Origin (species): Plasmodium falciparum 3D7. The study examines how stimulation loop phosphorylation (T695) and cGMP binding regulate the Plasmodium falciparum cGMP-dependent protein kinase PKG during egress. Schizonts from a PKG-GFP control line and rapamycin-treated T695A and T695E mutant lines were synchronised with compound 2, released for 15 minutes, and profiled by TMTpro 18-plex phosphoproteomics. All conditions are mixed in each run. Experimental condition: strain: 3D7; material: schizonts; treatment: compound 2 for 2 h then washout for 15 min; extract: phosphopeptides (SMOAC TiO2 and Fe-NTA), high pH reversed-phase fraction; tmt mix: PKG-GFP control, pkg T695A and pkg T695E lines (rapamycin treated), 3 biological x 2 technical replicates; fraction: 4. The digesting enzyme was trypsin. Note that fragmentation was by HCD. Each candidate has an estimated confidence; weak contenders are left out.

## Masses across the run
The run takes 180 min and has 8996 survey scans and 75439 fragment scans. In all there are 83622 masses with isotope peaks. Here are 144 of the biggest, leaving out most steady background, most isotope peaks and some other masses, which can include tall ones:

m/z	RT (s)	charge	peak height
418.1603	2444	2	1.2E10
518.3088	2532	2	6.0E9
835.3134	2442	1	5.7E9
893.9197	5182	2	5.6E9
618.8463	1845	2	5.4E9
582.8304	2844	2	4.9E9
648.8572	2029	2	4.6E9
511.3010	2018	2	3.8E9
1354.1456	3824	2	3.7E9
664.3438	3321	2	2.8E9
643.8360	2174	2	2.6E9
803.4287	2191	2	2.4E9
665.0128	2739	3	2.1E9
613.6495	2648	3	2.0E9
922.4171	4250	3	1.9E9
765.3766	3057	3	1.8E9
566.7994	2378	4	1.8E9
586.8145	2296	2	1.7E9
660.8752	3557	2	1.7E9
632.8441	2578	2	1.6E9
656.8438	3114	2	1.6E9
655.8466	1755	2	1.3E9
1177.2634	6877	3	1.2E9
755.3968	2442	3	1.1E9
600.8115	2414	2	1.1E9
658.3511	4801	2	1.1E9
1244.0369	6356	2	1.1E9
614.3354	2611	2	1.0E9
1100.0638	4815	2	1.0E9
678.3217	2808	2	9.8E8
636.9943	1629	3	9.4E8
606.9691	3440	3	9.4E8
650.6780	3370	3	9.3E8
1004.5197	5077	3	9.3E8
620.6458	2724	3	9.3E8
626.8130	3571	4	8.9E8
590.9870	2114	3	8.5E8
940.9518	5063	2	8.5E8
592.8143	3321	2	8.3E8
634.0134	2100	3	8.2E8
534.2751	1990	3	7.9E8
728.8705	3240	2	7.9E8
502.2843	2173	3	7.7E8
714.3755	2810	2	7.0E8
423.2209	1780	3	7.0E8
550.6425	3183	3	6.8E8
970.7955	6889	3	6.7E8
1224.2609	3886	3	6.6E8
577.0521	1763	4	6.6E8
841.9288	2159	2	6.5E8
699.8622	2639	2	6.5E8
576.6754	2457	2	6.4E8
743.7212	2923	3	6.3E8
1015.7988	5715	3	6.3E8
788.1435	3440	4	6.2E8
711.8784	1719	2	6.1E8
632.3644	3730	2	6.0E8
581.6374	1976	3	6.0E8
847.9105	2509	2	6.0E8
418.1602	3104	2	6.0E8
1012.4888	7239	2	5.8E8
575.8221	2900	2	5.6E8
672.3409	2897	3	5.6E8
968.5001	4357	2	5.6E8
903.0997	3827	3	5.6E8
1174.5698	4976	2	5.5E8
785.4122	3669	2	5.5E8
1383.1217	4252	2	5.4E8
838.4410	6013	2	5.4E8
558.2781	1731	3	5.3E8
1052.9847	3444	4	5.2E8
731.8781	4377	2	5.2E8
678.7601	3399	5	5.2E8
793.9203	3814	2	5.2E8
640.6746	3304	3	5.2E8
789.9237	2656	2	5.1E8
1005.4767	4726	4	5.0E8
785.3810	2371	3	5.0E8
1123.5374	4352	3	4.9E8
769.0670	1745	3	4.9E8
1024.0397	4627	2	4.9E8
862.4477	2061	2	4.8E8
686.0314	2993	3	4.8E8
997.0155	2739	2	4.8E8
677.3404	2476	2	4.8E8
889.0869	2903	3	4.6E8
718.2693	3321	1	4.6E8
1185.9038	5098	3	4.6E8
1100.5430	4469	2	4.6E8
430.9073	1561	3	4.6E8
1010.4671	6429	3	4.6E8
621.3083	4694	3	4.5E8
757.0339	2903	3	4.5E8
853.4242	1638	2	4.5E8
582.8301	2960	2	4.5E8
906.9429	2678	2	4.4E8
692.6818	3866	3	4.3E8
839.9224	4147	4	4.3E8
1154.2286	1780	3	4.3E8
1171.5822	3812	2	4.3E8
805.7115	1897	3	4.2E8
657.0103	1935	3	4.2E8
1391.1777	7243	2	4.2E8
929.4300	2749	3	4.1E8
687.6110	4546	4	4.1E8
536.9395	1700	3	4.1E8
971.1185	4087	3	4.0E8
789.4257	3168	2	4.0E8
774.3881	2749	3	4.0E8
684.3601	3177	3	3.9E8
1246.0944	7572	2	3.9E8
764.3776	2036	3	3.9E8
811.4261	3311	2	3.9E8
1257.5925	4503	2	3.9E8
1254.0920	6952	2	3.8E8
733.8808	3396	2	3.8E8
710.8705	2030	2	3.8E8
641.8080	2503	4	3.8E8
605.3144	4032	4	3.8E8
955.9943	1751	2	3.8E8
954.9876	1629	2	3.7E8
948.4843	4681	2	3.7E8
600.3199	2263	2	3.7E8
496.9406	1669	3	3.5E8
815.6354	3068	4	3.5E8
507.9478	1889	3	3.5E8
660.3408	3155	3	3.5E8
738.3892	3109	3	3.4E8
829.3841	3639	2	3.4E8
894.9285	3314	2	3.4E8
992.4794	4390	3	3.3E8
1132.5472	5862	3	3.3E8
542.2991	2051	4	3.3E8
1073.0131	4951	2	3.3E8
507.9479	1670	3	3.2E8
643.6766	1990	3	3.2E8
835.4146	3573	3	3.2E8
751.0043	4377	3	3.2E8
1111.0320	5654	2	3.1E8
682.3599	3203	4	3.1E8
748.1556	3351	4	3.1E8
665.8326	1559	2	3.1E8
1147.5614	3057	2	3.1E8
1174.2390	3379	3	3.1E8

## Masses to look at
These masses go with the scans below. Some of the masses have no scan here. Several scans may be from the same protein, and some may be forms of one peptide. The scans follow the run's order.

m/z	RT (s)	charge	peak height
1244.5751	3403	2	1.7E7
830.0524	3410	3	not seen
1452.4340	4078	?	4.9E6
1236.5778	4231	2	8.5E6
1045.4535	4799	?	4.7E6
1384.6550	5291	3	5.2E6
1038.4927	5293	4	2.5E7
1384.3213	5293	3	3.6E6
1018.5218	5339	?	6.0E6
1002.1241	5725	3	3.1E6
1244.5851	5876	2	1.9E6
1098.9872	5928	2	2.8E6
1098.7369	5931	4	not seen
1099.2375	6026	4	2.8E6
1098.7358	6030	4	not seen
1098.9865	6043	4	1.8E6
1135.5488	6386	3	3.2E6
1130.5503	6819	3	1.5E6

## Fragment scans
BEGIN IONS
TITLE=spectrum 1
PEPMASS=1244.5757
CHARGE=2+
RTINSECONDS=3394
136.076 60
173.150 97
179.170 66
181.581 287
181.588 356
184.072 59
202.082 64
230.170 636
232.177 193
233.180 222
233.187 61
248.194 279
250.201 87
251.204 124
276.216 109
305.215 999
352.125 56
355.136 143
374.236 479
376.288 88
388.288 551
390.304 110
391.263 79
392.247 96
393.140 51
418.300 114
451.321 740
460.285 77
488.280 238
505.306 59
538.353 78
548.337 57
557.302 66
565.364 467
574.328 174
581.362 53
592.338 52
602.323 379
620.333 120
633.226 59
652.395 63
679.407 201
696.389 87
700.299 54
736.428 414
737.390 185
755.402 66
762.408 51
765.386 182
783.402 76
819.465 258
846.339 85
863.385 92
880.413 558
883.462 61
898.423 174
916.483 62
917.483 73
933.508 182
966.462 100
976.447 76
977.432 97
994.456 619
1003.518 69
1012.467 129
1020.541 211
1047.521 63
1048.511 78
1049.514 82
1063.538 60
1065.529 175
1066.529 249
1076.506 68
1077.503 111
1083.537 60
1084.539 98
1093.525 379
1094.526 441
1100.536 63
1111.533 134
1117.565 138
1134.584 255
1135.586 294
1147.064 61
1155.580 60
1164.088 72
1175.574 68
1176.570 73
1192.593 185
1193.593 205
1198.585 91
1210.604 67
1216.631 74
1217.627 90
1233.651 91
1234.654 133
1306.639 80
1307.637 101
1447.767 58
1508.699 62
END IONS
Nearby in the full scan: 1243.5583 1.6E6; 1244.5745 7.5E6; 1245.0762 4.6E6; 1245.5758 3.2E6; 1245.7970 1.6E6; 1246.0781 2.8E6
Best match: [TMTpro]-S[Phospho]NNYDNVVNSNM[Oxidation]GNNK[TMTpro] [confident]
Source protein: Transporter, putative (PF3D7_0305300, O97238)
Peak labels:
305.215 cleaved tag
451.321 y1
994.456 b6-H3PO4
880.413 b5-H3PO4
565.364 y2
1094.526 b7-H3PO4 M+1
736.428 y4
602.323 b3-H3PO4
1093.525 b7-H3PO4
1135.586 y8-CH4SO M+1
819.465 y5-CH4SO
1134.584 y8-CH4SO
1066.529 y7-H2O
488.280 b2-H3PO4
1020.541 y7-CH4SO
1193.593 b8-H3PO4 M+1
679.407 y3
1192.593 b8-H3PO4
765.386 b4-H3PO4
933.508 y6-CH4SO
1234.654 y9-CH4SO M+1
1307.637 b9-H3PO4 M+1
1084.539 y7
1198.585 y8
1233.651 y9-CH4SO
846.339 b4-NH3
1306.639 b9-H3PO4
883.462 y5
136.076 immonium Y
548.337 y2-NH3
700.299 b3
393.140 internal NYD

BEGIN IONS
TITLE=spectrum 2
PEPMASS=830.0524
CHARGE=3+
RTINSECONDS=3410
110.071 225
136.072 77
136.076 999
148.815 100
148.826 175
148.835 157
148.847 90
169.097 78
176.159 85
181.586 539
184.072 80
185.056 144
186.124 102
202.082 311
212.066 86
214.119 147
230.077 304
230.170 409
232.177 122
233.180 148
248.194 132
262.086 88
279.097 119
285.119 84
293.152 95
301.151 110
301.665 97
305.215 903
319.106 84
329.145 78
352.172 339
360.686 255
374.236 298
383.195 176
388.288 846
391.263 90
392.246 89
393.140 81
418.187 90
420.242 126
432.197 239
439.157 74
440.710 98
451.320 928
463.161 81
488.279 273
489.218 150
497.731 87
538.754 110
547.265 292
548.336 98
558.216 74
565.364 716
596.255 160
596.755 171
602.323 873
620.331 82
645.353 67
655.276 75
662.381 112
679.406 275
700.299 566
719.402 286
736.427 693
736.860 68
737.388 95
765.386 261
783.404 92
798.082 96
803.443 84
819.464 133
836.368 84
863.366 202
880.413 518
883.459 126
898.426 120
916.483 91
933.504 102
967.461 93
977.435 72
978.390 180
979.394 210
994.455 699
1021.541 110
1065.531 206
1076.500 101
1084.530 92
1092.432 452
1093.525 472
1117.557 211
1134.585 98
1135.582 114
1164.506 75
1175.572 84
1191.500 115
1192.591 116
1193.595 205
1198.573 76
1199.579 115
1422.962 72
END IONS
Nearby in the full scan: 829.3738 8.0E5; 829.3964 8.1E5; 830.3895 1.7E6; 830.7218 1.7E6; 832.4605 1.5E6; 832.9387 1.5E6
Same neutral mass as scan 1, at another charge and at about the same time. The peaks in common include scan 1's b3, y1, y2, y3, y4, y5, y7 and y8.
Best match: [TMTpro]-S[Phospho]NNYDNVVNSNM[Oxidation]GNNK[TMTpro] [confident]
Source protein: Transporter, putative (PF3D7_0305300, O97238)
Peak labels:
136.076 immonium Y
451.320 y1
305.215 cleaved tag
602.323 b3-H3PO4
565.364 y2
994.455 b6-H3PO4
736.427 y4
700.299 b3
880.413 b5-H3PO4
1093.525 b7-H3PO4
1092.432 b6
202.082 internal NS
230.077 internal DN
719.402 y4-NH3
679.406 y3
488.279 b2-H3PO4
765.386 b4-H3PO4
979.394 b5 M+1
863.366 b4
978.390 b5
214.119 internal NV
819.464 y5-CH4SO
883.459 y5
279.097 internal YD
1192.591 b8-H3PO4
1191.500 b7
1135.582 y8-CH4SO M+1
662.381 y3-NH3
301.151 internal VNS
933.504 y6-CH4SO
186.124 internal NV-CO
1134.585 y8-CH4SO
548.336 y2-NH3
1084.530 y7
262.086 internal NM[Oxidation]
319.106 internal NM[Oxidation]G
393.140 internal NYD
463.161 internal NSNM[Oxidation]
184.072 internal NS-H2O
329.145 internal DNV
1198.573 y8

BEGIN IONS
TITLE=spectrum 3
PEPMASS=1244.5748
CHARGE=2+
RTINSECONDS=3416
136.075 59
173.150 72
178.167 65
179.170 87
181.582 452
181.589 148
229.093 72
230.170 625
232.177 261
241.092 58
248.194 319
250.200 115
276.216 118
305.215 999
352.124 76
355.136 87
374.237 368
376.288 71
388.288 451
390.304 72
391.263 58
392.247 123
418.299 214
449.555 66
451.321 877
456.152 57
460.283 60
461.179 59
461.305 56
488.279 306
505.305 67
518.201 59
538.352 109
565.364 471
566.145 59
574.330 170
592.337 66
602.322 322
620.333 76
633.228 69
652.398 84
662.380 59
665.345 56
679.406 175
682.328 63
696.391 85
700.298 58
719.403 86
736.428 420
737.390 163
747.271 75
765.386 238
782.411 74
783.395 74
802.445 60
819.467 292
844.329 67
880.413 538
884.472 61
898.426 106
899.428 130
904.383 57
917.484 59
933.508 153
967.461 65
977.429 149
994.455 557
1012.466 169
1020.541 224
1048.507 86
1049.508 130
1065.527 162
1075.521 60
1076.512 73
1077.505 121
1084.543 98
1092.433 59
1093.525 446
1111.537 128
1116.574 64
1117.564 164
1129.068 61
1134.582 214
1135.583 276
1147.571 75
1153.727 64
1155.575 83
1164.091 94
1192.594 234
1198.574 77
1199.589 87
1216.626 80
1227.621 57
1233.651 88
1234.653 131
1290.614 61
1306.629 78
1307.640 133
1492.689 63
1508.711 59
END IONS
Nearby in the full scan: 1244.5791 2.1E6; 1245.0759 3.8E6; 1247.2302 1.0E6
Same neutral mass as scan 2, in a different charge state and at about the same time. Recurring here: that scan's b3, b6, y1, y2, y3, y4, y7 and y8.
Best match: [TMTpro]-S[Phospho]NNYDNVVNSNM[Oxidation]GNNK[TMTpro] [confident]
Source protein: Transporter, putative (PF3D7_0305300, O97238)
Peak labels:
305.215 cleaved tag
451.321 y1
994.455 b6-H3PO4
880.413 b5-H3PO4
565.364 y2
1093.525 b7-H3PO4
736.428 y4
602.322 b3-H3PO4
488.279 b2-H3PO4
819.467 y5-CH4SO
1135.583 y8-CH4SO M+1
765.386 b4-H3PO4
1192.594 b8-H3PO4
1020.541 y7-CH4SO
1134.582 y8-CH4SO
679.406 y3
933.508 y6-CH4SO
1234.653 y9-CH4SO M+1
1084.543 y7
1233.651 y9-CH4SO
719.403 y4-NH3
1306.629 b9-H3PO4
1198.574 y8
1092.433 b6
136.075 immonium Y
662.380 y3-NH3
700.298 b3

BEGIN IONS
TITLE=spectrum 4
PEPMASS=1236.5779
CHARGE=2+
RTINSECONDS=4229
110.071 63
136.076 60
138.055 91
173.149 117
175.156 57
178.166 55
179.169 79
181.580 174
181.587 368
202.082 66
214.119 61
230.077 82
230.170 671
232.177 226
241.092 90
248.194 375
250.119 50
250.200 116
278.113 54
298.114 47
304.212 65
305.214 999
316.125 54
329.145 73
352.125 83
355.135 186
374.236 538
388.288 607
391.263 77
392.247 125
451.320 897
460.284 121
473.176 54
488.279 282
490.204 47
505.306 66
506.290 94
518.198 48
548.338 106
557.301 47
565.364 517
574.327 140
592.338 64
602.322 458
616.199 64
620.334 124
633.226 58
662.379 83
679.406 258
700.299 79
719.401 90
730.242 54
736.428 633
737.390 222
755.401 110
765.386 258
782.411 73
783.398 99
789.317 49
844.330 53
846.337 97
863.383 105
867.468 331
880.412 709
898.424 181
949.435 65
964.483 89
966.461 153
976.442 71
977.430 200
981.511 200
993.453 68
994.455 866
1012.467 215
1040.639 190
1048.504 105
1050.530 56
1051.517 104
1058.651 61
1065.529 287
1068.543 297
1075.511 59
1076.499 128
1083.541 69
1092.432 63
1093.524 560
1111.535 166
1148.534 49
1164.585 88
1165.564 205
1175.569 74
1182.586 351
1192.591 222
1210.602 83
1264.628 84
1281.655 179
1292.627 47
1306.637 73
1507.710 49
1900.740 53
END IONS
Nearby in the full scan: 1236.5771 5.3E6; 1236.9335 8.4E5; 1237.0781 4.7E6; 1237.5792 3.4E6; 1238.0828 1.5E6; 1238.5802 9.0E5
Compared with scan 3, the neutral mass is about 15.99 Da lighter. Recurring here: that scan's b3, b6, y1, y2, y3 and y4. Moved by the same mass: that scan's y7 to 1068.543, y8 to 1182.586.
Best match: [TMTpro]-S[Phospho]NNYDNVVNSNMGNNK[TMTpro] [confident]
Source protein: Transporter, putative (PF3D7_0305300, O97238)
Peak labels:
305.214 cleaved tag
451.320 y1
994.455 b6-H3PO4
880.412 b5-H3PO4
736.428 y4
1093.524 b7-H3PO4
565.364 y2
602.322 b3-H3PO4
1182.586 y8
867.468 y5
1068.543 y7
488.279 b2-H3PO4
765.386 b4-H3PO4
679.406 y3
1192.591 b8-H3PO4
1165.564 y8-NH3
981.511 y6
1281.655 y9
548.338 y2-NH3
1051.517 y7-NH3
846.337 b4-NH3
719.401 y4-NH3
964.483 y6-NH3
1164.585 y8-H2O
1264.628 y9-NH3
662.379 y3-NH3
230.077 internal DN
700.299 b3
1306.637 b9-H3PO4
329.145 internal DNV
202.082 internal NS
1092.432 b6
214.119 internal NV
136.076 immonium Y
1050.530 y7-H2O
316.125 internal NSN
278.113 internal NY
250.119 internal NY-CO
1507.710 b11-H3PO4
298.114 internal NSN-H2O

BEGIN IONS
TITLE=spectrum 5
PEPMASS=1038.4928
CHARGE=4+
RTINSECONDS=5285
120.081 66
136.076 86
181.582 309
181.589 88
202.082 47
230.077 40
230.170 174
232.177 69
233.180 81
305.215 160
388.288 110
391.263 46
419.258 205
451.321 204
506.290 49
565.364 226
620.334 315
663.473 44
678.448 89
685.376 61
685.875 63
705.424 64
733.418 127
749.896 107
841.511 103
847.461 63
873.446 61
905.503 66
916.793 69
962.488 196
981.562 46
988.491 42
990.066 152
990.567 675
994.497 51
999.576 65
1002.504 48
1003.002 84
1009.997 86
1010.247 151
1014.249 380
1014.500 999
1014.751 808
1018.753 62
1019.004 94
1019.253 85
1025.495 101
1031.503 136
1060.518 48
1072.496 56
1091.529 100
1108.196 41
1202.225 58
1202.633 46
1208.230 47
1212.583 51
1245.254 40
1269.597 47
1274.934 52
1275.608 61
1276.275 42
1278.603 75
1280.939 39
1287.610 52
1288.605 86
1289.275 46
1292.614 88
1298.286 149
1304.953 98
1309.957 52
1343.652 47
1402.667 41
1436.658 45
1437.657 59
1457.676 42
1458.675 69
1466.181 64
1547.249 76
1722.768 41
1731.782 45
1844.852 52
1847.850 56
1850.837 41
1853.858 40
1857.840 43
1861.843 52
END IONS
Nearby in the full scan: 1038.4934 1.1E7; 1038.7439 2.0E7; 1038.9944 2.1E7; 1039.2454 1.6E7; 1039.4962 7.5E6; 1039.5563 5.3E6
Best match: [TMTpro]-NSNINDEFS[Phospho]ETQLRDNVYEERENEYINK[TMTpro] [leaning]; or [TMTpro]-NSNINDEFSET[Phospho]QLRDNVYEERENEYINK[TMTpro] [doubtful]
Source protein: Transporter, putative (PF3D7_0305300, O97238)
Peak labels (best match):
620.334 b3
565.364 y2
419.258 b1
451.321 y1
962.488 b6
305.215 cleaved tag
733.418 b4
749.896 y9++
841.511 y4
1025.495 b15-H3PO4++
1091.529 b7
678.448 y3
136.076 immonium Y
1003.002 y13++ M+1
120.081 immonium F
705.424 a4
847.461 b5
685.875 y8++ M+1
685.376 y8++
1437.657 b10-H3PO4 M+1
506.290 b2
1002.504 y13++
391.263 a1
1436.658 b10-H3PO4
1857.840 y27-H2O++
1850.837 b27++

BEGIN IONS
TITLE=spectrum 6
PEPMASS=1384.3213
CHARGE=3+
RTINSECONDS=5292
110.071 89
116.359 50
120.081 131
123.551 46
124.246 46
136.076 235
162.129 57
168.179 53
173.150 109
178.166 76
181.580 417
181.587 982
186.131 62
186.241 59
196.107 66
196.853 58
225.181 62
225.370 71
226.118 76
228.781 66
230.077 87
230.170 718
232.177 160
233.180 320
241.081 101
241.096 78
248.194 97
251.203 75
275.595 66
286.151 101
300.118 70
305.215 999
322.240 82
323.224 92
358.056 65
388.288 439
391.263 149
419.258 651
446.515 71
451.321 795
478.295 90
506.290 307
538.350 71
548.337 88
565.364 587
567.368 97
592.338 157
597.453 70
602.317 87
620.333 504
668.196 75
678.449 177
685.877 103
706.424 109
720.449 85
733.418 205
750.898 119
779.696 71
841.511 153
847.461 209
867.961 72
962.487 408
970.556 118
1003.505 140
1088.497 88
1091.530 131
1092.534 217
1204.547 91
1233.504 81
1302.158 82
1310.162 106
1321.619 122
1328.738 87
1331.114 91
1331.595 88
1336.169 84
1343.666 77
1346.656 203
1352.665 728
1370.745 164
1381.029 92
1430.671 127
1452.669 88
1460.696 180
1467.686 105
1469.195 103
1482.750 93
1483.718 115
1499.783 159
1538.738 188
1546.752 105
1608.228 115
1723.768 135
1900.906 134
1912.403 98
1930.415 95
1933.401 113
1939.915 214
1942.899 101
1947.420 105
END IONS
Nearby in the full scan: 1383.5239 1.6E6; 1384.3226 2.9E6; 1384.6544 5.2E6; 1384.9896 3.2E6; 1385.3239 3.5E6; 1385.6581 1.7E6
Best match: [TMTpro]-NSNINDEFS[Phospho]ETQLRDNVYEERENEYINK[TMTpro] [leaning]; or [TMTpro]-NSNINDEFSET[Phospho]QLRDNVYEERENEYINK[TMTpro] [doubtful]
Source protein: Transporter, putative (PF3D7_0305300, O97238)
Peak labels (best match):
305.215 cleaved tag
451.321 y1
419.258 b1
565.364 y2
620.333 b3
962.487 b6
506.290 b2
136.076 immonium Y
847.461 b5
733.418 b4
678.449 y3
592.338 a3
841.511 y4
391.263 a1
1091.530 b7
120.081 immonium F
970.556 y5
478.295 a2
548.337 y2-NH3
602.317 b3-H2O

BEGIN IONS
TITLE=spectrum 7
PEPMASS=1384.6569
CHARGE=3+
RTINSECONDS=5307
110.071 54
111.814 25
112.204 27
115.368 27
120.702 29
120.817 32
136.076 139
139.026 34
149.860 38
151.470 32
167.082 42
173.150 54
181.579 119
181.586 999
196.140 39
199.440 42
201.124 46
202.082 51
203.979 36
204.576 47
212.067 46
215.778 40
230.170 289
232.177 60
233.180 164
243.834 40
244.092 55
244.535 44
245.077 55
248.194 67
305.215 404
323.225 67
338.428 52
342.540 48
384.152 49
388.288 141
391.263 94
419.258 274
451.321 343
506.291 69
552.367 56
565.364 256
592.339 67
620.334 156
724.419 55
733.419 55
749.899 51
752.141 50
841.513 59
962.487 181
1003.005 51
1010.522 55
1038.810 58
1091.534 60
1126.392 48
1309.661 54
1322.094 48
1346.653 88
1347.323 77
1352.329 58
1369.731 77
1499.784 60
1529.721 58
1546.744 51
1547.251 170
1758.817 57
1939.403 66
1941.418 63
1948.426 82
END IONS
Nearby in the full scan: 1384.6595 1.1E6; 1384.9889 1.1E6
Best match: [TMTpro]-NSNINDEFS[Phospho]ETQLRDNVYEERENEYINK[TMTpro] at M+1 [tentative]; or [TMTpro]-NSNINDEFSET[Phospho]QLRDNVYEERENEYINK[TMTpro] at M+1 [doubtful]; or [TMTpro]-NSNINDEFSETQLRDNVY[Phospho]EERENEYINK[TMTpro] at M+1 [doubtful]
Source protein: Transporter, putative (PF3D7_0305300, O97238)
Peak labels (best match):
305.215 cleaved tag
451.321 y1
419.258 b1
565.364 y2
962.487 b6
620.334 b3
136.076 immonium Y
391.263 a1
1369.731 y8
506.291 b2
592.339 a3
1091.534 b7
841.513 y4
733.419 b4
749.899 y9++

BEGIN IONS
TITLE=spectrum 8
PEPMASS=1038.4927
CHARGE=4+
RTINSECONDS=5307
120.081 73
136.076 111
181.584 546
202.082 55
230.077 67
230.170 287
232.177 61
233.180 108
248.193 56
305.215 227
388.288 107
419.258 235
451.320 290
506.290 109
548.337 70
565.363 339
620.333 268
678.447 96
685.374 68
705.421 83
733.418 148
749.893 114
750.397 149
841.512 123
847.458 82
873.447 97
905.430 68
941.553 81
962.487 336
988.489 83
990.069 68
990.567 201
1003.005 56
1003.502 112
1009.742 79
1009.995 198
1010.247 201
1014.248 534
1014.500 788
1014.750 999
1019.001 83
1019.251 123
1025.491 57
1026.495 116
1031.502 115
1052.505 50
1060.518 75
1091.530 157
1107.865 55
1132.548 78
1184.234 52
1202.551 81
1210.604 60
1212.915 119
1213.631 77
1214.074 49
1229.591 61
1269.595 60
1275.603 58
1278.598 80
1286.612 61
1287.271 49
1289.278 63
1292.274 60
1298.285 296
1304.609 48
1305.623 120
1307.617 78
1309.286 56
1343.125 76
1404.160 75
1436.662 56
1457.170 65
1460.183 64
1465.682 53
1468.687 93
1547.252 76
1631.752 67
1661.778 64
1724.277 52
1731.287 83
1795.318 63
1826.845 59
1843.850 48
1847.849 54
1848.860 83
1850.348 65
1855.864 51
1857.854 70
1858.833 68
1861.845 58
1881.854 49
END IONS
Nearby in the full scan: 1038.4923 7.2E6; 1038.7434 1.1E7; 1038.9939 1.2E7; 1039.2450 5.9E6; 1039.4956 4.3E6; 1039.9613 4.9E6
Best match: [TMTpro]-NSNINDEFS[Phospho]ETQLRDNVYEERENEYINK[TMTpro] [leaning]; or [TMTpro]-NSNINDEFSET[Phospho]QLRDNVYEERENEYINK[TMTpro] [doubtful]
Source protein: Transporter, putative (PF3D7_0305300, O97238)
Peak labels (best match):
565.363 y2
962.487 b6
451.320 y1
620.333 b3
419.258 b1
305.215 cleaved tag
1091.530 b7
750.397 y9++ M+1
733.418 b4
841.512 y4
749.893 y9++
136.076 immonium Y
506.290 b2
678.447 y3
705.421 a4
847.458 b5
1307.617 b9-H3PO4
1213.631 y7
120.081 immonium F
1857.854 y27-H2O++
548.337 y2-NH3
1858.833 b13-H2O
685.374 y8++
1025.491 b15-H3PO4++
1436.662 b10-H3PO4

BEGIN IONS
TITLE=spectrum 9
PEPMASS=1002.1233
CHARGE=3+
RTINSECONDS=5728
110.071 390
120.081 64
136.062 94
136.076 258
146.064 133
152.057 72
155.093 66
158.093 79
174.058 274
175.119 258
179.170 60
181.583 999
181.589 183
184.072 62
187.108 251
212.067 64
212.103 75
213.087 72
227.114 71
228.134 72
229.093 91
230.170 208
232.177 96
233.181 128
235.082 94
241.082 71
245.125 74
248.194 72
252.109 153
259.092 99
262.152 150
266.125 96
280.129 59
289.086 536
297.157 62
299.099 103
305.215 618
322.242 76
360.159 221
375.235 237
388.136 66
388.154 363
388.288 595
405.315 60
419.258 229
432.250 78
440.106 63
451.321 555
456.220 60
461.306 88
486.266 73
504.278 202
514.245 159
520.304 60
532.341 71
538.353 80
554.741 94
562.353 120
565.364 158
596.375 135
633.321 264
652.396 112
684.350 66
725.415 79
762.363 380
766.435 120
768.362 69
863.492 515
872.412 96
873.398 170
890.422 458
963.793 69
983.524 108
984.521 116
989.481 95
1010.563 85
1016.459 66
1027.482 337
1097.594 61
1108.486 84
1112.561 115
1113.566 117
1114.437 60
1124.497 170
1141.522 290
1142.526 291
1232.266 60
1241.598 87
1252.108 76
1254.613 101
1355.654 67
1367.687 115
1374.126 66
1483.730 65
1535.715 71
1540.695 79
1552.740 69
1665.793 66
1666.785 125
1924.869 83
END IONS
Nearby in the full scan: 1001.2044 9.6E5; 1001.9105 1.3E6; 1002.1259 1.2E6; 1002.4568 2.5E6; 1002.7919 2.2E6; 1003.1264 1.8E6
Best match: [Acetyl]-MDVYK[TMTpro]EENS[Phospho]DLLNHQEEEISR [confident]
Source protein: Transporter, putative (PF3D7_0305300, O97238)
Peak labels:
305.215 cleaved tag
289.086 b2
890.422 y7
110.071 immonium H
762.363 y6
388.154 b3
1027.482 y8
1142.526 y9 M+1
1141.522 y9
174.058 b1
633.321 y5
175.119 y1
136.076 immonium Y
375.235 y3
360.159 a3
504.278 y4
1124.497 y9-NH3
873.398 y7-NH3
514.245 y8++
252.109 internal NH
262.152 y2
596.375 internal YK[TMTpro]
146.064 a1
1666.785 y14-H3PO4 M+1
562.353 internal K[TMTpro]E
1113.566 b6 M+1
984.521 b5 M+1
1367.687 y11
1112.561 b6
983.524 b5
1254.613 y10
259.092 internal EE
872.412 y7-H2O
266.125 internal HQ
1241.598 b7
158.093 y1-NH3
725.415 internal YK[TMTpro]E
245.125 y2-NH3
486.266 y4-H2O
228.134 internal LN
241.082 internal EE-H2O
1355.654 b8
388.136 internal EEE
1665.793 y14-H3PO4
684.350 y11++

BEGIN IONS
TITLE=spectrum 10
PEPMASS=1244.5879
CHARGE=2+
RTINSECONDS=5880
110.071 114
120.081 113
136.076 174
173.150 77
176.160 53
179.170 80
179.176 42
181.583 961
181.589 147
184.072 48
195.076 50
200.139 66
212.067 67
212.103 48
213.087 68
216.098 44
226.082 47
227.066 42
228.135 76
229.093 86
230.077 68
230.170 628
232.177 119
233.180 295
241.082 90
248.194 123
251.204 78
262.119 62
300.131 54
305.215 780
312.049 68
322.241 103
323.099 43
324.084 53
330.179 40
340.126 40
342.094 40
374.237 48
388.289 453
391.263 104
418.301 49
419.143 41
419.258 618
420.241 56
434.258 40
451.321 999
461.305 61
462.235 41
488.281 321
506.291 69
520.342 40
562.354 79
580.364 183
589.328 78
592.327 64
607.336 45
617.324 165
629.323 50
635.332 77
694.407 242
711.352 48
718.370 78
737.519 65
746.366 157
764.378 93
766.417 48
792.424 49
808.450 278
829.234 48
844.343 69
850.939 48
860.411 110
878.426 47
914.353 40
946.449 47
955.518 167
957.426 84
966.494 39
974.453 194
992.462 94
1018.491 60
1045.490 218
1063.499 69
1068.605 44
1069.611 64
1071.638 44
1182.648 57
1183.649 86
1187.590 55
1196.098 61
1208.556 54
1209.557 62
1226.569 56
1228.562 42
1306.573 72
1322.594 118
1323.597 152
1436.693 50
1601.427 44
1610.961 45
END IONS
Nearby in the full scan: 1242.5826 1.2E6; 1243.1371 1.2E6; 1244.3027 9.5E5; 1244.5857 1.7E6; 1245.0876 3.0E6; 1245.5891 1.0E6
Best match: [TMTpro]-NS[Phospho]EENNAYNLFNNEK[TMTpro] [confident]
Source protein: Transporter, putative (PF3D7_0305300, O97238)
Peak labels:
451.321 y1
305.215 cleaved tag
419.258 b1
488.281 b2-H3PO4
808.450 y4
694.407 y3
1045.490 b7-H3PO4
974.453 b6-H3PO4
580.364 y2
136.076 immonium Y
955.518 y5
617.324 b3-H3PO4
746.366 b4-H3PO4
1323.597 b9-H3PO4 M+1
1322.594 b9-H3PO4
120.081 immonium F
860.411 b5-H3PO4
391.263 a1
562.354 y2-H2O
844.343 b4
1209.557 b8-H3PO4 M+1
1182.648 y7
300.131 internal NNA
1208.556 b8-H3PO4
1068.605 y6
462.235 internal AYNL

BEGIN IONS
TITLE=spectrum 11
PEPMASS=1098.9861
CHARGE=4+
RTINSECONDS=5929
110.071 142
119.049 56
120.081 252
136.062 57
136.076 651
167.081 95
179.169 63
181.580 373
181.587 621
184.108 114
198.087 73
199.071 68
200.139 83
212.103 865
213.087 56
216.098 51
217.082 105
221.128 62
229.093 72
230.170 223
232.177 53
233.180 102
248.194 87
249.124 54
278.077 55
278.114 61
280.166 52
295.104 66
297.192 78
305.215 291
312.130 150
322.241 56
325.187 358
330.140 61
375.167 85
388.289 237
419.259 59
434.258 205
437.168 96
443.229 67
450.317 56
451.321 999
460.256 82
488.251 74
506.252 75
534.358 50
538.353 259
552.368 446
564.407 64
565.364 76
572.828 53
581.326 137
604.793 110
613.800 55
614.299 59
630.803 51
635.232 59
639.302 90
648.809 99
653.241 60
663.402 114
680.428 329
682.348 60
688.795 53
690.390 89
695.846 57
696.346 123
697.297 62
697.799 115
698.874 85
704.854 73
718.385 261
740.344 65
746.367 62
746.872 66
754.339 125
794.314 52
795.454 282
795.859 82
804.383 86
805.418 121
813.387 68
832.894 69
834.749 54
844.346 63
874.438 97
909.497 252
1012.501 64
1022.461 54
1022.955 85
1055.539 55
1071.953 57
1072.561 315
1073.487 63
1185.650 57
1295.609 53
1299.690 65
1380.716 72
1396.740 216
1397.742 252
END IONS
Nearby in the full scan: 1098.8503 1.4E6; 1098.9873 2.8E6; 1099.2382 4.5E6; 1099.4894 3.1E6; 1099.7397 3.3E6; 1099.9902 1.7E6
Best match: [TMTpro]-EFHSS[Phospho]HTNS[Phospho]ITN[Deamidated]GYTDTFNNTYPNIYNDQTK[TMTpro] [leaning]; or [TMTpro]-EFHSS[Phospho]HTNS[Phospho]ITNGYTDTFNN[Deamidated]TYPNIYNDQTK[TMTpro] [doubtful]; or [TMTpro]-EFHSS[Phospho]HTNS[Phospho]ITNGYTDTFN[Deamidated]NTYPNIYNDQTK[TMTpro] [doubtful]
Source protein: Transporter, putative (PF3D7_0305300, O97238)
Peak labels (best match):
451.321 y1
212.103 internal PN
136.076 immonium Y
552.368 y2
325.187 internal PNI
680.428 y3
1072.561 y6
305.215 cleaved tag
795.454 y4
718.385 b3
909.497 y5
120.081 immonium F
1397.742 y9 M+1
1396.740 y9
434.258 b1
312.130 internal NNT-H2O
110.071 immonium H
581.326 b2
805.418 b4
184.108 internal PN-CO
663.402 y3-NH3
217.082 internal TN[Deamidated]
874.438 b5-H3PO4
437.168 internal TN[Deamidated]GY
690.390 a3
375.167 internal YPN
698.874 y9++
506.252 b6-H3PO4++
488.251 internal YPNI
198.087 internal TN-H2O
229.093 internal NN
199.071 internal TN[Deamidated]-H2O
1299.690 y8
844.346 b11-H2O++
697.297 b9-H3PO4++
221.128 internal TF-CO
278.114 internal YN
330.140 internal NNT
614.299 b8-H3PO4++ M+1
1185.650 y7
613.800 b8-H3PO4++
1055.539 y6-NH3
249.124 internal TF
794.314 b10-NH3++
216.098 internal TN
534.358 y2-H2O

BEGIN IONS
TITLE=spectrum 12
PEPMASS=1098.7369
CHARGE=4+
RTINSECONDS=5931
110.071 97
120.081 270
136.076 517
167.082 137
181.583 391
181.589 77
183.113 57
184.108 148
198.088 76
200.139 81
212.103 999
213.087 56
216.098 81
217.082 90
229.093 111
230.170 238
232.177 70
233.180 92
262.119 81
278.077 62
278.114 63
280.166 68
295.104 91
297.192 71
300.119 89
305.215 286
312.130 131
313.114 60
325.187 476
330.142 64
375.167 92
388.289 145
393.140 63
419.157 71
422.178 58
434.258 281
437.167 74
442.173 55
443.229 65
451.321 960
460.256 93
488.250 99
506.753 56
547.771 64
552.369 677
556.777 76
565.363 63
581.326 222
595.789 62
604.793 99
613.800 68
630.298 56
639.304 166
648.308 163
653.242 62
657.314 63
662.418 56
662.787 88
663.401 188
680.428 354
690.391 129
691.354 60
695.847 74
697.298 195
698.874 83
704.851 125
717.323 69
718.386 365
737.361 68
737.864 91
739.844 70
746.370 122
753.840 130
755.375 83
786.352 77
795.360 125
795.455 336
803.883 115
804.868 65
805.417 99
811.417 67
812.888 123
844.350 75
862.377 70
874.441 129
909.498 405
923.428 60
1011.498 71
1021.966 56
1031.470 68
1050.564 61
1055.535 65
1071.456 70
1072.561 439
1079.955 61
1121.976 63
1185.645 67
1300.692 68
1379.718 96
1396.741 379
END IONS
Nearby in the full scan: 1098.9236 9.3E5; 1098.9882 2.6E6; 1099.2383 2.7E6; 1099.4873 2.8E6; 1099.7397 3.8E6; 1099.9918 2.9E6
Best match: [TMTpro]-EFHSS[Phospho]HTNS[Phospho]ITNGYTDTFNNTYPNIYNDQTK[TMTpro] [leaning]; or [TMTpro]-EFHSSHT[Phospho]NS[Phospho]ITNGYTDTFNNTYPNIYNDQTK[TMTpro] [doubtful]; or [TMTpro]-EFHS[Phospho]SHTNS[Phospho]ITNGYTDTFNNTYPNIYNDQTK[TMTpro] [doubtful]
Source protein: Transporter, putative (PF3D7_0305300, O97238)
Peak labels (best match):
212.103 internal PN
451.321 y1
552.369 y2
136.076 immonium Y
325.187 internal PNI
1072.561 y6
909.498 y5
1396.741 y9
718.386 b3
680.428 y3
795.455 y4
305.215 cleaved tag
434.258 b1
120.081 immonium F
581.326 b2
697.298 b9-H3PO4++
663.401 y3-NH3
184.108 internal PN-CO
312.130 internal NNT-H2O
753.840 b10-H3PO4++
690.391 a3
874.441 b5-H3PO4
229.093 internal NN
805.417 b4
488.250 internal YPNI
110.071 immonium H
1379.718 y9-NH3
375.167 internal YPN
217.082 internal TD
662.787 b8++
698.874 y9++
262.119 internal FN
216.098 internal TN
556.777 b7-H3PO4++
198.088 internal TN-H2O
844.350 b11-H2O++
437.167 internal GYTD
1011.498 b6-H3PO4
717.323 internal PNIYND
613.800 b8-H3PO4++
1185.645 y7
1055.535 y6-NH3
330.142 internal NNT
393.140 internal YND
278.114 internal YN
662.418 y3-H2O

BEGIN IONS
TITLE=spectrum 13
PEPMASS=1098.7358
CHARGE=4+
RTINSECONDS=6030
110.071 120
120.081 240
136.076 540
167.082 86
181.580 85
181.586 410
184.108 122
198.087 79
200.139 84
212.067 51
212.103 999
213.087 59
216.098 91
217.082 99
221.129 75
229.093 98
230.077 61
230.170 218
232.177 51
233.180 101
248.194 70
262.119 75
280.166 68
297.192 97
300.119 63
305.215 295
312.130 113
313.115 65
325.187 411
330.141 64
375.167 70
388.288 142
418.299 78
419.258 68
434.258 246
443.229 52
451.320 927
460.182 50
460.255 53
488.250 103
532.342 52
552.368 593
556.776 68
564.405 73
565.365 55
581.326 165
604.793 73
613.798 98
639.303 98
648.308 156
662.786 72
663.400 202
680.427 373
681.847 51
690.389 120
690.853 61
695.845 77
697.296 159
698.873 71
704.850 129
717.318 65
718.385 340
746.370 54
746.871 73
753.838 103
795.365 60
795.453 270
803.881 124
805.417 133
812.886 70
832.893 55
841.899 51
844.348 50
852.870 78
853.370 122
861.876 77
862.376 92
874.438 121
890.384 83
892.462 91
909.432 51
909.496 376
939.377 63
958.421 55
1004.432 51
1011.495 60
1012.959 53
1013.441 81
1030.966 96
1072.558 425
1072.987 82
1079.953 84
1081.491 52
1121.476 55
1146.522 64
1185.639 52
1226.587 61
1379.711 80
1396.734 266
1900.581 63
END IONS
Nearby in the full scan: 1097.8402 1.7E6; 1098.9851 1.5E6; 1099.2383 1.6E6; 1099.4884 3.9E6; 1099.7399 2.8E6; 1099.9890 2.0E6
Best match: [TMTpro]-EFHSS[Phospho]HTNS[Phospho]ITNGYTDTFNNTYPNIYNDQTK[TMTpro] [leaning]; or [TMTpro]-EFHSSHT[Phospho]NS[Phospho]ITNGYTDTFNNTYPNIYNDQTK[TMTpro] [doubtful]
Source protein: Transporter, putative (PF3D7_0305300, O97238)
Peak labels (best match):
212.103 internal PN
451.320 y1
552.368 y2
136.076 immonium Y
1072.558 y6
325.187 internal PNI
909.496 y5
680.427 y3
718.385 b3
305.215 cleaved tag
795.453 y4
1396.734 y9
434.258 b1
120.081 immonium F
663.400 y3-NH3
581.326 b2
697.296 b9-H3PO4++
805.417 b4
184.108 internal PN-CO
874.438 b5-H3PO4
690.389 a3
110.071 immonium H
312.130 internal NNT-H2O
488.250 internal YPNI
753.838 b10-H3PO4++
217.082 internal TD
229.093 internal NN
613.798 b8-H3PO4++
216.098 internal TN
892.462 y5-NH3
1379.711 y9-NH3
198.087 internal TN-H2O
262.119 internal FN
662.786 b8++
698.873 y9++
375.167 internal YPN
556.776 b7-H3PO4++
717.318 internal PNIYND
330.141 internal NNT
230.077 internal ND
1226.587 b8-H3PO4
1011.495 b6-H3PO4
1185.639 y7
844.348 b11-H2O++

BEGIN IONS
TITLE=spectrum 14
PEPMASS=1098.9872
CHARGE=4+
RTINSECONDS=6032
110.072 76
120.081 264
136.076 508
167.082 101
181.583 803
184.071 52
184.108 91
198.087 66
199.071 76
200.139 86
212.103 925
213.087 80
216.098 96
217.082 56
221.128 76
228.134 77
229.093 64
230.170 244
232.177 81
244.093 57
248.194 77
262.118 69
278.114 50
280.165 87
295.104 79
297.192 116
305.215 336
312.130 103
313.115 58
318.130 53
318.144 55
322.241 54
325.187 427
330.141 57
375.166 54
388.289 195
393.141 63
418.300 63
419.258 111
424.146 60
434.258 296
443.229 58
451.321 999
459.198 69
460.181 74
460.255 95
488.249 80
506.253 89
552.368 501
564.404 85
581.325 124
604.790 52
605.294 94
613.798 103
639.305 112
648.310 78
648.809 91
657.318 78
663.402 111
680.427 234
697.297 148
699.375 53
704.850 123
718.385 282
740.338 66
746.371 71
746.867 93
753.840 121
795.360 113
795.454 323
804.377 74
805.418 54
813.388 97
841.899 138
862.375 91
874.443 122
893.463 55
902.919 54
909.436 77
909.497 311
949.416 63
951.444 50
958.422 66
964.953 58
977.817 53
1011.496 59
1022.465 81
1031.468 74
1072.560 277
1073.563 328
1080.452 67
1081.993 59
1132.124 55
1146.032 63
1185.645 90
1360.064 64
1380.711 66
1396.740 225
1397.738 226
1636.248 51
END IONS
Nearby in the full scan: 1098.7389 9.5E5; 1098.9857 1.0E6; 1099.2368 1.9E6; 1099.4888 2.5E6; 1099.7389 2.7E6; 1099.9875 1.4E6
Best match: [TMTpro]-EFHSS[Phospho]HTNS[Phospho]ITNGYTDTFNNTYPNIYNDQTK[TMTpro] at M+1 [tentative]; or [TMTpro]-EFHSSHT[Phospho]NS[Phospho]ITN[Deamidated]GYTDTFNNTYPNIYNDQTK[TMTpro] [doubtful]; or [TMTpro]-EFHS[Phospho]SHTNS[Phospho]ITNGYTDTFNNTYPNIYNDQTK[TMTpro] at M+1 [doubtful]
Source protein: Transporter, putative (PF3D7_0305300, O97238), if the peptide is right
Peak labels (best match):
451.321 y1
136.076 immonium Y
552.368 y2
325.187 internal PNI
305.215 cleaved tag
1073.563 y6 M+1
795.454 y4
909.497 y5
434.258 b1
718.385 b3
1072.560 y6
120.081 immonium F
680.427 y3
1397.738 y9 M+1
1396.740 y9
697.297 b9-H3PO4++
581.325 b2
874.443 b5-H3PO4
753.840 b10-H3PO4++
663.402 y3-NH3
613.798 b8-H3PO4++
312.130 internal NNT-H2O
1185.645 y7
506.253 b6-H3PO4++
488.249 internal YPNI
110.072 immonium H
393.141 internal YND
1011.496 b6-H3PO4
330.141 internal NNT
375.166 internal YPN
805.418 b4
318.130 internal TDT

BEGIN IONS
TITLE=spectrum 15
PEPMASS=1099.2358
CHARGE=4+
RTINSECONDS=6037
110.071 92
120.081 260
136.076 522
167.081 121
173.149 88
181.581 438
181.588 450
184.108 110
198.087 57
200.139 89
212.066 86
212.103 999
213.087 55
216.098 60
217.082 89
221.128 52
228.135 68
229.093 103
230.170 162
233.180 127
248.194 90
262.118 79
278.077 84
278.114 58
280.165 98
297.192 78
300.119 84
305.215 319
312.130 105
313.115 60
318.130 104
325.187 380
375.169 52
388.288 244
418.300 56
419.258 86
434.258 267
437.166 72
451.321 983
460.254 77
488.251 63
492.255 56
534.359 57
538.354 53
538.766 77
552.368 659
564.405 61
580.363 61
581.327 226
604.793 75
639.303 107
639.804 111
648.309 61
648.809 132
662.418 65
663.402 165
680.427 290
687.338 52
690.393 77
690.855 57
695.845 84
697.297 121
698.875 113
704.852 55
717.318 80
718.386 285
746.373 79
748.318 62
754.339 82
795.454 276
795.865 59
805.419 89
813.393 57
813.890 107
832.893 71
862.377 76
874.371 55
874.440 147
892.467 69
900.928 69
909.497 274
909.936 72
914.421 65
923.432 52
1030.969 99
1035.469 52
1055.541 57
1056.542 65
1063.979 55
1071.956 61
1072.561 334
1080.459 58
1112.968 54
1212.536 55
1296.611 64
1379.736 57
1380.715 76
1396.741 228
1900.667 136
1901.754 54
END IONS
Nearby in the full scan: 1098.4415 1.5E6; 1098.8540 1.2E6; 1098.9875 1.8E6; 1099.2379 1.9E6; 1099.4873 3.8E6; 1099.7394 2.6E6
Best match: [TMTpro]-EFHSS[Phospho]HTNS[Phospho]ITNGYTDTFNNTYPNIYNDQTK[TMTpro] at M+2 [doubtful]; or [TMTpro]-EFHSS[Phospho]HT[Phospho]NSITNGYTDTFNNTYPNIYNDQTK[TMTpro] at M+2 [doubtful]; or [TMTpro]-EFHSSHT[Phospho]NS[Phospho]ITNGYTDTFNNTYPNIYNDQTK[TMTpro] at M+2 [doubtful]
Source protein: Transporter, putative (PF3D7_0305300, O97238), if the peptide is right
Peak labels (best match):
212.103 internal PN
451.321 y1
552.368 y2
136.076 immonium Y
325.187 internal PNI
1072.561 y6
305.215 cleaved tag
680.427 y3
718.386 b3
795.454 y4
909.497 y5
434.258 b1
120.081 immonium F
1396.741 y9
581.327 b2
663.402 y3-NH3
874.440 b5-H3PO4
697.297 b9-H3PO4++
698.875 y9++
184.108 internal PN-CO
318.130 internal TDT
229.093 internal NN
110.071 immonium H
200.139 internal NI-CO
805.419 b4
217.082 internal TD
300.119 internal TDT-H2O
717.318 internal PNIYND
262.118 internal FN
690.393 a3
437.166 internal GYTD
892.467 y5-NH3
228.135 internal NI
662.418 y3-H2O
1056.542 y6-NH3 M+1
488.251 internal YPNI
216.098 internal TN
278.114 internal YN
198.087 internal TN-H2O
1055.541 y6-NH3
534.359 y2-H2O
375.169 internal YPN

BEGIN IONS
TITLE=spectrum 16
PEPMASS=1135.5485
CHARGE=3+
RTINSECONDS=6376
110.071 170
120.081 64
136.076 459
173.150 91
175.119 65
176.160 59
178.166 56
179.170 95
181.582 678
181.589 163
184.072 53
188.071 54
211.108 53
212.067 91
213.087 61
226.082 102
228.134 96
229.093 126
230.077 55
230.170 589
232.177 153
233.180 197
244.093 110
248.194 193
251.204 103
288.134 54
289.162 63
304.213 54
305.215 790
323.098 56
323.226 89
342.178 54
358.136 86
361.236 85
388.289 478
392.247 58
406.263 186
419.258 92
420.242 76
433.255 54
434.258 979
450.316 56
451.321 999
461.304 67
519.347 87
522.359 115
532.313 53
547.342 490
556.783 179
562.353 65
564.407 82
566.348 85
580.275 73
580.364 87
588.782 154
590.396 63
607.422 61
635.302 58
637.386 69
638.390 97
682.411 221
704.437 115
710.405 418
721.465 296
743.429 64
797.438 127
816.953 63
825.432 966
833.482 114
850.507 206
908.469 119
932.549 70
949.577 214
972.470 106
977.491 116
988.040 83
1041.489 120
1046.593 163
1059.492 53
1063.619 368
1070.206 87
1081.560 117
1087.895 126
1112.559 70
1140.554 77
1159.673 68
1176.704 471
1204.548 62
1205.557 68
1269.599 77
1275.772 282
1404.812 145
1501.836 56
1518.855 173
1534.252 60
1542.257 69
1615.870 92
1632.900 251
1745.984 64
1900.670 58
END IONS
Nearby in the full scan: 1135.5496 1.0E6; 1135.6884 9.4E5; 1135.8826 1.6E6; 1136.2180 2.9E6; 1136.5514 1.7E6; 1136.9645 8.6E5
Best match: [TMTpro]-ELYDM[Oxidation]S[Phospho]YENNLNNEVLNVENRK[TMTpro] [fairly confident]; or [TMTpro]-ELYDM[Oxidation]SY[Phospho]ENNLNNEVLNVENRK[TMTpro] [doubtful]
Source protein: Transporter, putative (PF3D7_0305300, O97238)
Peak labels (best match):
451.321 y1
434.258 b1
825.432 b4
305.215 cleaved tag
547.342 b2
1176.704 y7
136.076 immonium Y
710.405 b3
1063.619 y6
721.465 y3
1275.772 y8
1632.900 y11
682.411 a3
949.577 y5
850.507 y4
406.263 a1
1518.855 y10
1046.593 y6-NH3
1404.812 y9
797.438 a4
229.093 internal NN
1041.489 b6-H3PO4
908.469 b5-CH4SO
704.437 y3-NH3
833.482 y4-NH3
244.093 internal EN
972.470 b5
226.082 internal EN-H2O
638.390 y8++
228.134 internal NL
1615.870 y11-NH3
519.347 a2
358.136 internal ENN
361.236 y3++
932.549 y5-NH3
1159.673 y7-NH3
1205.557 b7-H3PO4 M+1
1745.984 y12
590.396 y2-NH3
816.953 y11++
1204.548 b7-H3PO4
607.422 y2
1501.836 y10-NH3
342.178 internal NNL
304.213 y2++
532.313 y6++

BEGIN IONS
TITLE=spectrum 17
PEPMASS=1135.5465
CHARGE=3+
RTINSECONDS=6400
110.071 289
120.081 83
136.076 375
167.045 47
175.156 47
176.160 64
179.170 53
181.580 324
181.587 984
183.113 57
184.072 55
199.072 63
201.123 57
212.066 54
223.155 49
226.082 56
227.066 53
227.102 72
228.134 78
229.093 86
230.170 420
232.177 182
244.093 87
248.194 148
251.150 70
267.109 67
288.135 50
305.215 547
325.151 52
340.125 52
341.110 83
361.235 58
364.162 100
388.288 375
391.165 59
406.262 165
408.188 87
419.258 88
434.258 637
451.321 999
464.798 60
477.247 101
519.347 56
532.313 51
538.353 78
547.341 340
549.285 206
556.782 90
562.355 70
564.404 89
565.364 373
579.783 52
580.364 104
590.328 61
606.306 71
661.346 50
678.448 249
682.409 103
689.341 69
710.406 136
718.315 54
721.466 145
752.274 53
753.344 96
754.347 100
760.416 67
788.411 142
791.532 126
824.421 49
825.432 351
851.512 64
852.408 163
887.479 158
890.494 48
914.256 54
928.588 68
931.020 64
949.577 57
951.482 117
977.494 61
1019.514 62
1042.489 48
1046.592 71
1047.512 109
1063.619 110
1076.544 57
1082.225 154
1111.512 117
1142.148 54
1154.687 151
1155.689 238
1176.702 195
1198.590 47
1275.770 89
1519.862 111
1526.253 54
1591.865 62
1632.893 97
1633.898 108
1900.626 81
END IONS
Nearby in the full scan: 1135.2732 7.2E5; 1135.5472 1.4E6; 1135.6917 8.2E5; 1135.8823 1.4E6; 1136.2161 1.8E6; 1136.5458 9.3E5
The same precursor as scan 16 and at about the same time. The peaks in common include that scan's y3, y3++, y5, y6, y6++, y7, y8 and y11.
Best match: [TMTpro]-ELYDM[Oxidation]S[Phospho]YENNLNNEVLNVENRK[TMTpro] [leaning]; or [TMTpro]-ELYDM[Oxidation]SY[Phospho]ENNLNNEVLNVENRK[TMTpro] [doubtful]
Source protein: Transporter, putative (PF3D7_0305300, O97238)
Peak labels (best match):
451.321 y1
434.258 b1
305.215 cleaved tag
136.076 immonium Y
825.432 b4
547.341 b2
1176.702 y7
406.262 a1
721.466 y3
710.406 b3
1063.619 y6
1633.898 y11 M+1
682.409 a3
1632.893 y11
1275.770 y8
1046.592 y6-NH3
361.235 y3++
949.577 y5
519.347 a2
532.313 y6++

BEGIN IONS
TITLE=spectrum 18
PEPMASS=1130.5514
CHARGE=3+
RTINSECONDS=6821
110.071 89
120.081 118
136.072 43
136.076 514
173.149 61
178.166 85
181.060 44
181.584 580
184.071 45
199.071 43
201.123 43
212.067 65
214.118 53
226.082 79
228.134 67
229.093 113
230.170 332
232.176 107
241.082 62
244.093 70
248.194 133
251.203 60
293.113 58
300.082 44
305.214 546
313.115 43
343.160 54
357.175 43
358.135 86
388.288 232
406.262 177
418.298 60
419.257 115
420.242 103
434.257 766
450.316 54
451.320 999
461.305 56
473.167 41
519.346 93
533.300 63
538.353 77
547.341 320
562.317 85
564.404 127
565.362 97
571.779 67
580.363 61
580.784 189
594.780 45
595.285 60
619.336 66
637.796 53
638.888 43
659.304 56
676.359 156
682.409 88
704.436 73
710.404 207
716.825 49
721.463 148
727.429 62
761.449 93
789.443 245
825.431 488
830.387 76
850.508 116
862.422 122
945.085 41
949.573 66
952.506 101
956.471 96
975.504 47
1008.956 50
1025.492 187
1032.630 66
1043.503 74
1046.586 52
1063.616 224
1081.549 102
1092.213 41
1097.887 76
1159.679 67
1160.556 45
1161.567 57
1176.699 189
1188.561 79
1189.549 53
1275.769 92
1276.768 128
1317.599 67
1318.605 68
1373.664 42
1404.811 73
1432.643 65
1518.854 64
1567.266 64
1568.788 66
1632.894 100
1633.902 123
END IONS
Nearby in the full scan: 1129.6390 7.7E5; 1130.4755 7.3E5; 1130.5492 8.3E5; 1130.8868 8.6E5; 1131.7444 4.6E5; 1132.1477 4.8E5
Best match: [TMTpro]-ELYDMS[Phospho]YENNLNNEVLNVENRK[TMTpro] at M+1 [fairly confident]
Source protein: Transporter, putative (PF3D7_0305300, O97238)
Peak labels:
451.320 y1
434.257 b1
305.214 cleaved tag
136.076 immonium Y
825.431 b4
547.341 b2
1063.616 y6
710.404 b3
1176.699 y7
1025.492 b6-H3PO4
406.262 a1
721.463 y3
1276.768 y8 M+1
1633.902 y11 M+1
850.508 y4
229.093 internal NN
1632.894 y11
956.471 b5
519.346 a2
1275.769 y8
682.409 a3
358.135 internal ENN
226.082 internal EN-H2O
1188.561 b7-H3PO4
704.436 y3-NH3
1404.811 y9
244.093 internal EN
1318.605 b8-H3PO4 M+1
228.134 internal NL
1159.679 y7-NH3
1317.599 b8-H3PO4
949.573 y5
1518.854 y10
293.113 internal YE
343.160 internal NEV
214.118 internal NV
1046.586 y6-NH3

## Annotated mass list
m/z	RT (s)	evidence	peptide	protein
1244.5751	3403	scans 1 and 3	[TMTpro]-S[Phospho]NNYDNVVNSNM[Oxidation]GNNK[TMTpro]	Transporter, putative (O97238)
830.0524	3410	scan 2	[TMTpro]-S[Phospho]NNYDNVVNSNM[Oxidation]GNNK[TMTpro]	Transporter, putative (O97238)
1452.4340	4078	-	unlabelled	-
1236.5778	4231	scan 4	[TMTpro]-S[Phospho]NNYDNVVNSNMGNNK[TMTpro]	Transporter, putative (O97238)
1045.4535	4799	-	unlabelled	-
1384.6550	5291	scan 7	[TMTpro]-NSNINDEFS[Phospho]ETQLRDNVYEERENEYINK[TMTpro] at M+1 (site uncertain)	Transporter, putative (O97238)
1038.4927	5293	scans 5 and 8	[TMTpro]-NSNINDEFS[Phospho]ETQLRDNVYEERENEYINK[TMTpro] (site uncertain)	Transporter, putative (O97238)
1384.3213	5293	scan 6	[TMTpro]-NSNINDEFS[Phospho]ETQLRDNVYEERENEYINK[TMTpro] (site uncertain)	Transporter, putative (O97238)
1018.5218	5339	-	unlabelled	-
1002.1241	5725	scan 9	[Acetyl]-MDVYK[TMTpro]EENS[Phospho]DLLNHQEEEISR	Transporter, putative (O97238)
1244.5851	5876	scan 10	[TMTpro]-NS[Phospho]EENNAYNLFNNEK[TMTpro]	Transporter, putative (O97238)
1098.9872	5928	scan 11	[TMTpro]-EFHSS[Phospho]HTNS[Phospho]ITN[Deamidated]GYTDTFNNTYPNIYNDQTK[TMTpro] (uncertain)	Transporter, putative (O97238)
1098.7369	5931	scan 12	[TMTpro]-EFHSS[Phospho]HTNS[Phospho]ITNGYTDTFNNTYPNIYNDQTK[TMTpro] (site uncertain)	Transporter, putative (O97238)
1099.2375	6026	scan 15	[TMTpro]-EFHSS[Phospho]HTNS[Phospho]ITNGYTDTFNNTYPNIYNDQTK[TMTpro] at M+2 (only a guess)	Transporter, putative (O97238), if the peptide is right
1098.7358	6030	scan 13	[TMTpro]-EFHSS[Phospho]HTNS[Phospho]ITNGYTDTFNNTYPNIYNDQTK[TMTpro] (site uncertain)	Transporter, putative (O97238)
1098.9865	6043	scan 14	[TMTpro]-EFHSS[Phospho]HTNS[Phospho]ITNGYTDTFNNTYPNIYNDQTK[TMTpro] at M+1 (uncertain)	Transporter, putative (O97238), if the peptide is right
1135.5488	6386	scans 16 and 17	[TMTpro]-ELYDM[Oxidation]S[Phospho]YENNLNNEVLNVENRK[TMTpro] (site uncertain)	Transporter, putative (O97238)
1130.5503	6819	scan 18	[TMTpro]-ELYDMS[Phospho]YENNLNNEVLNVENRK[TMTpro] at M+1	Transporter, putative (O97238)

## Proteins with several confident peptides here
- Scans 1, 2, 3, 4, 5, 6, 7, 8, 9, 10, 11, 12, 13, 16, 17 and 18: 6 peptides of Transporter, putative (PF3D7_0305300, O97238). These scans cover residues 2-50, 146-167, 170-185, 274-288 and 680-710 of its 956 residues. Scans 14 and 15 may belong here too.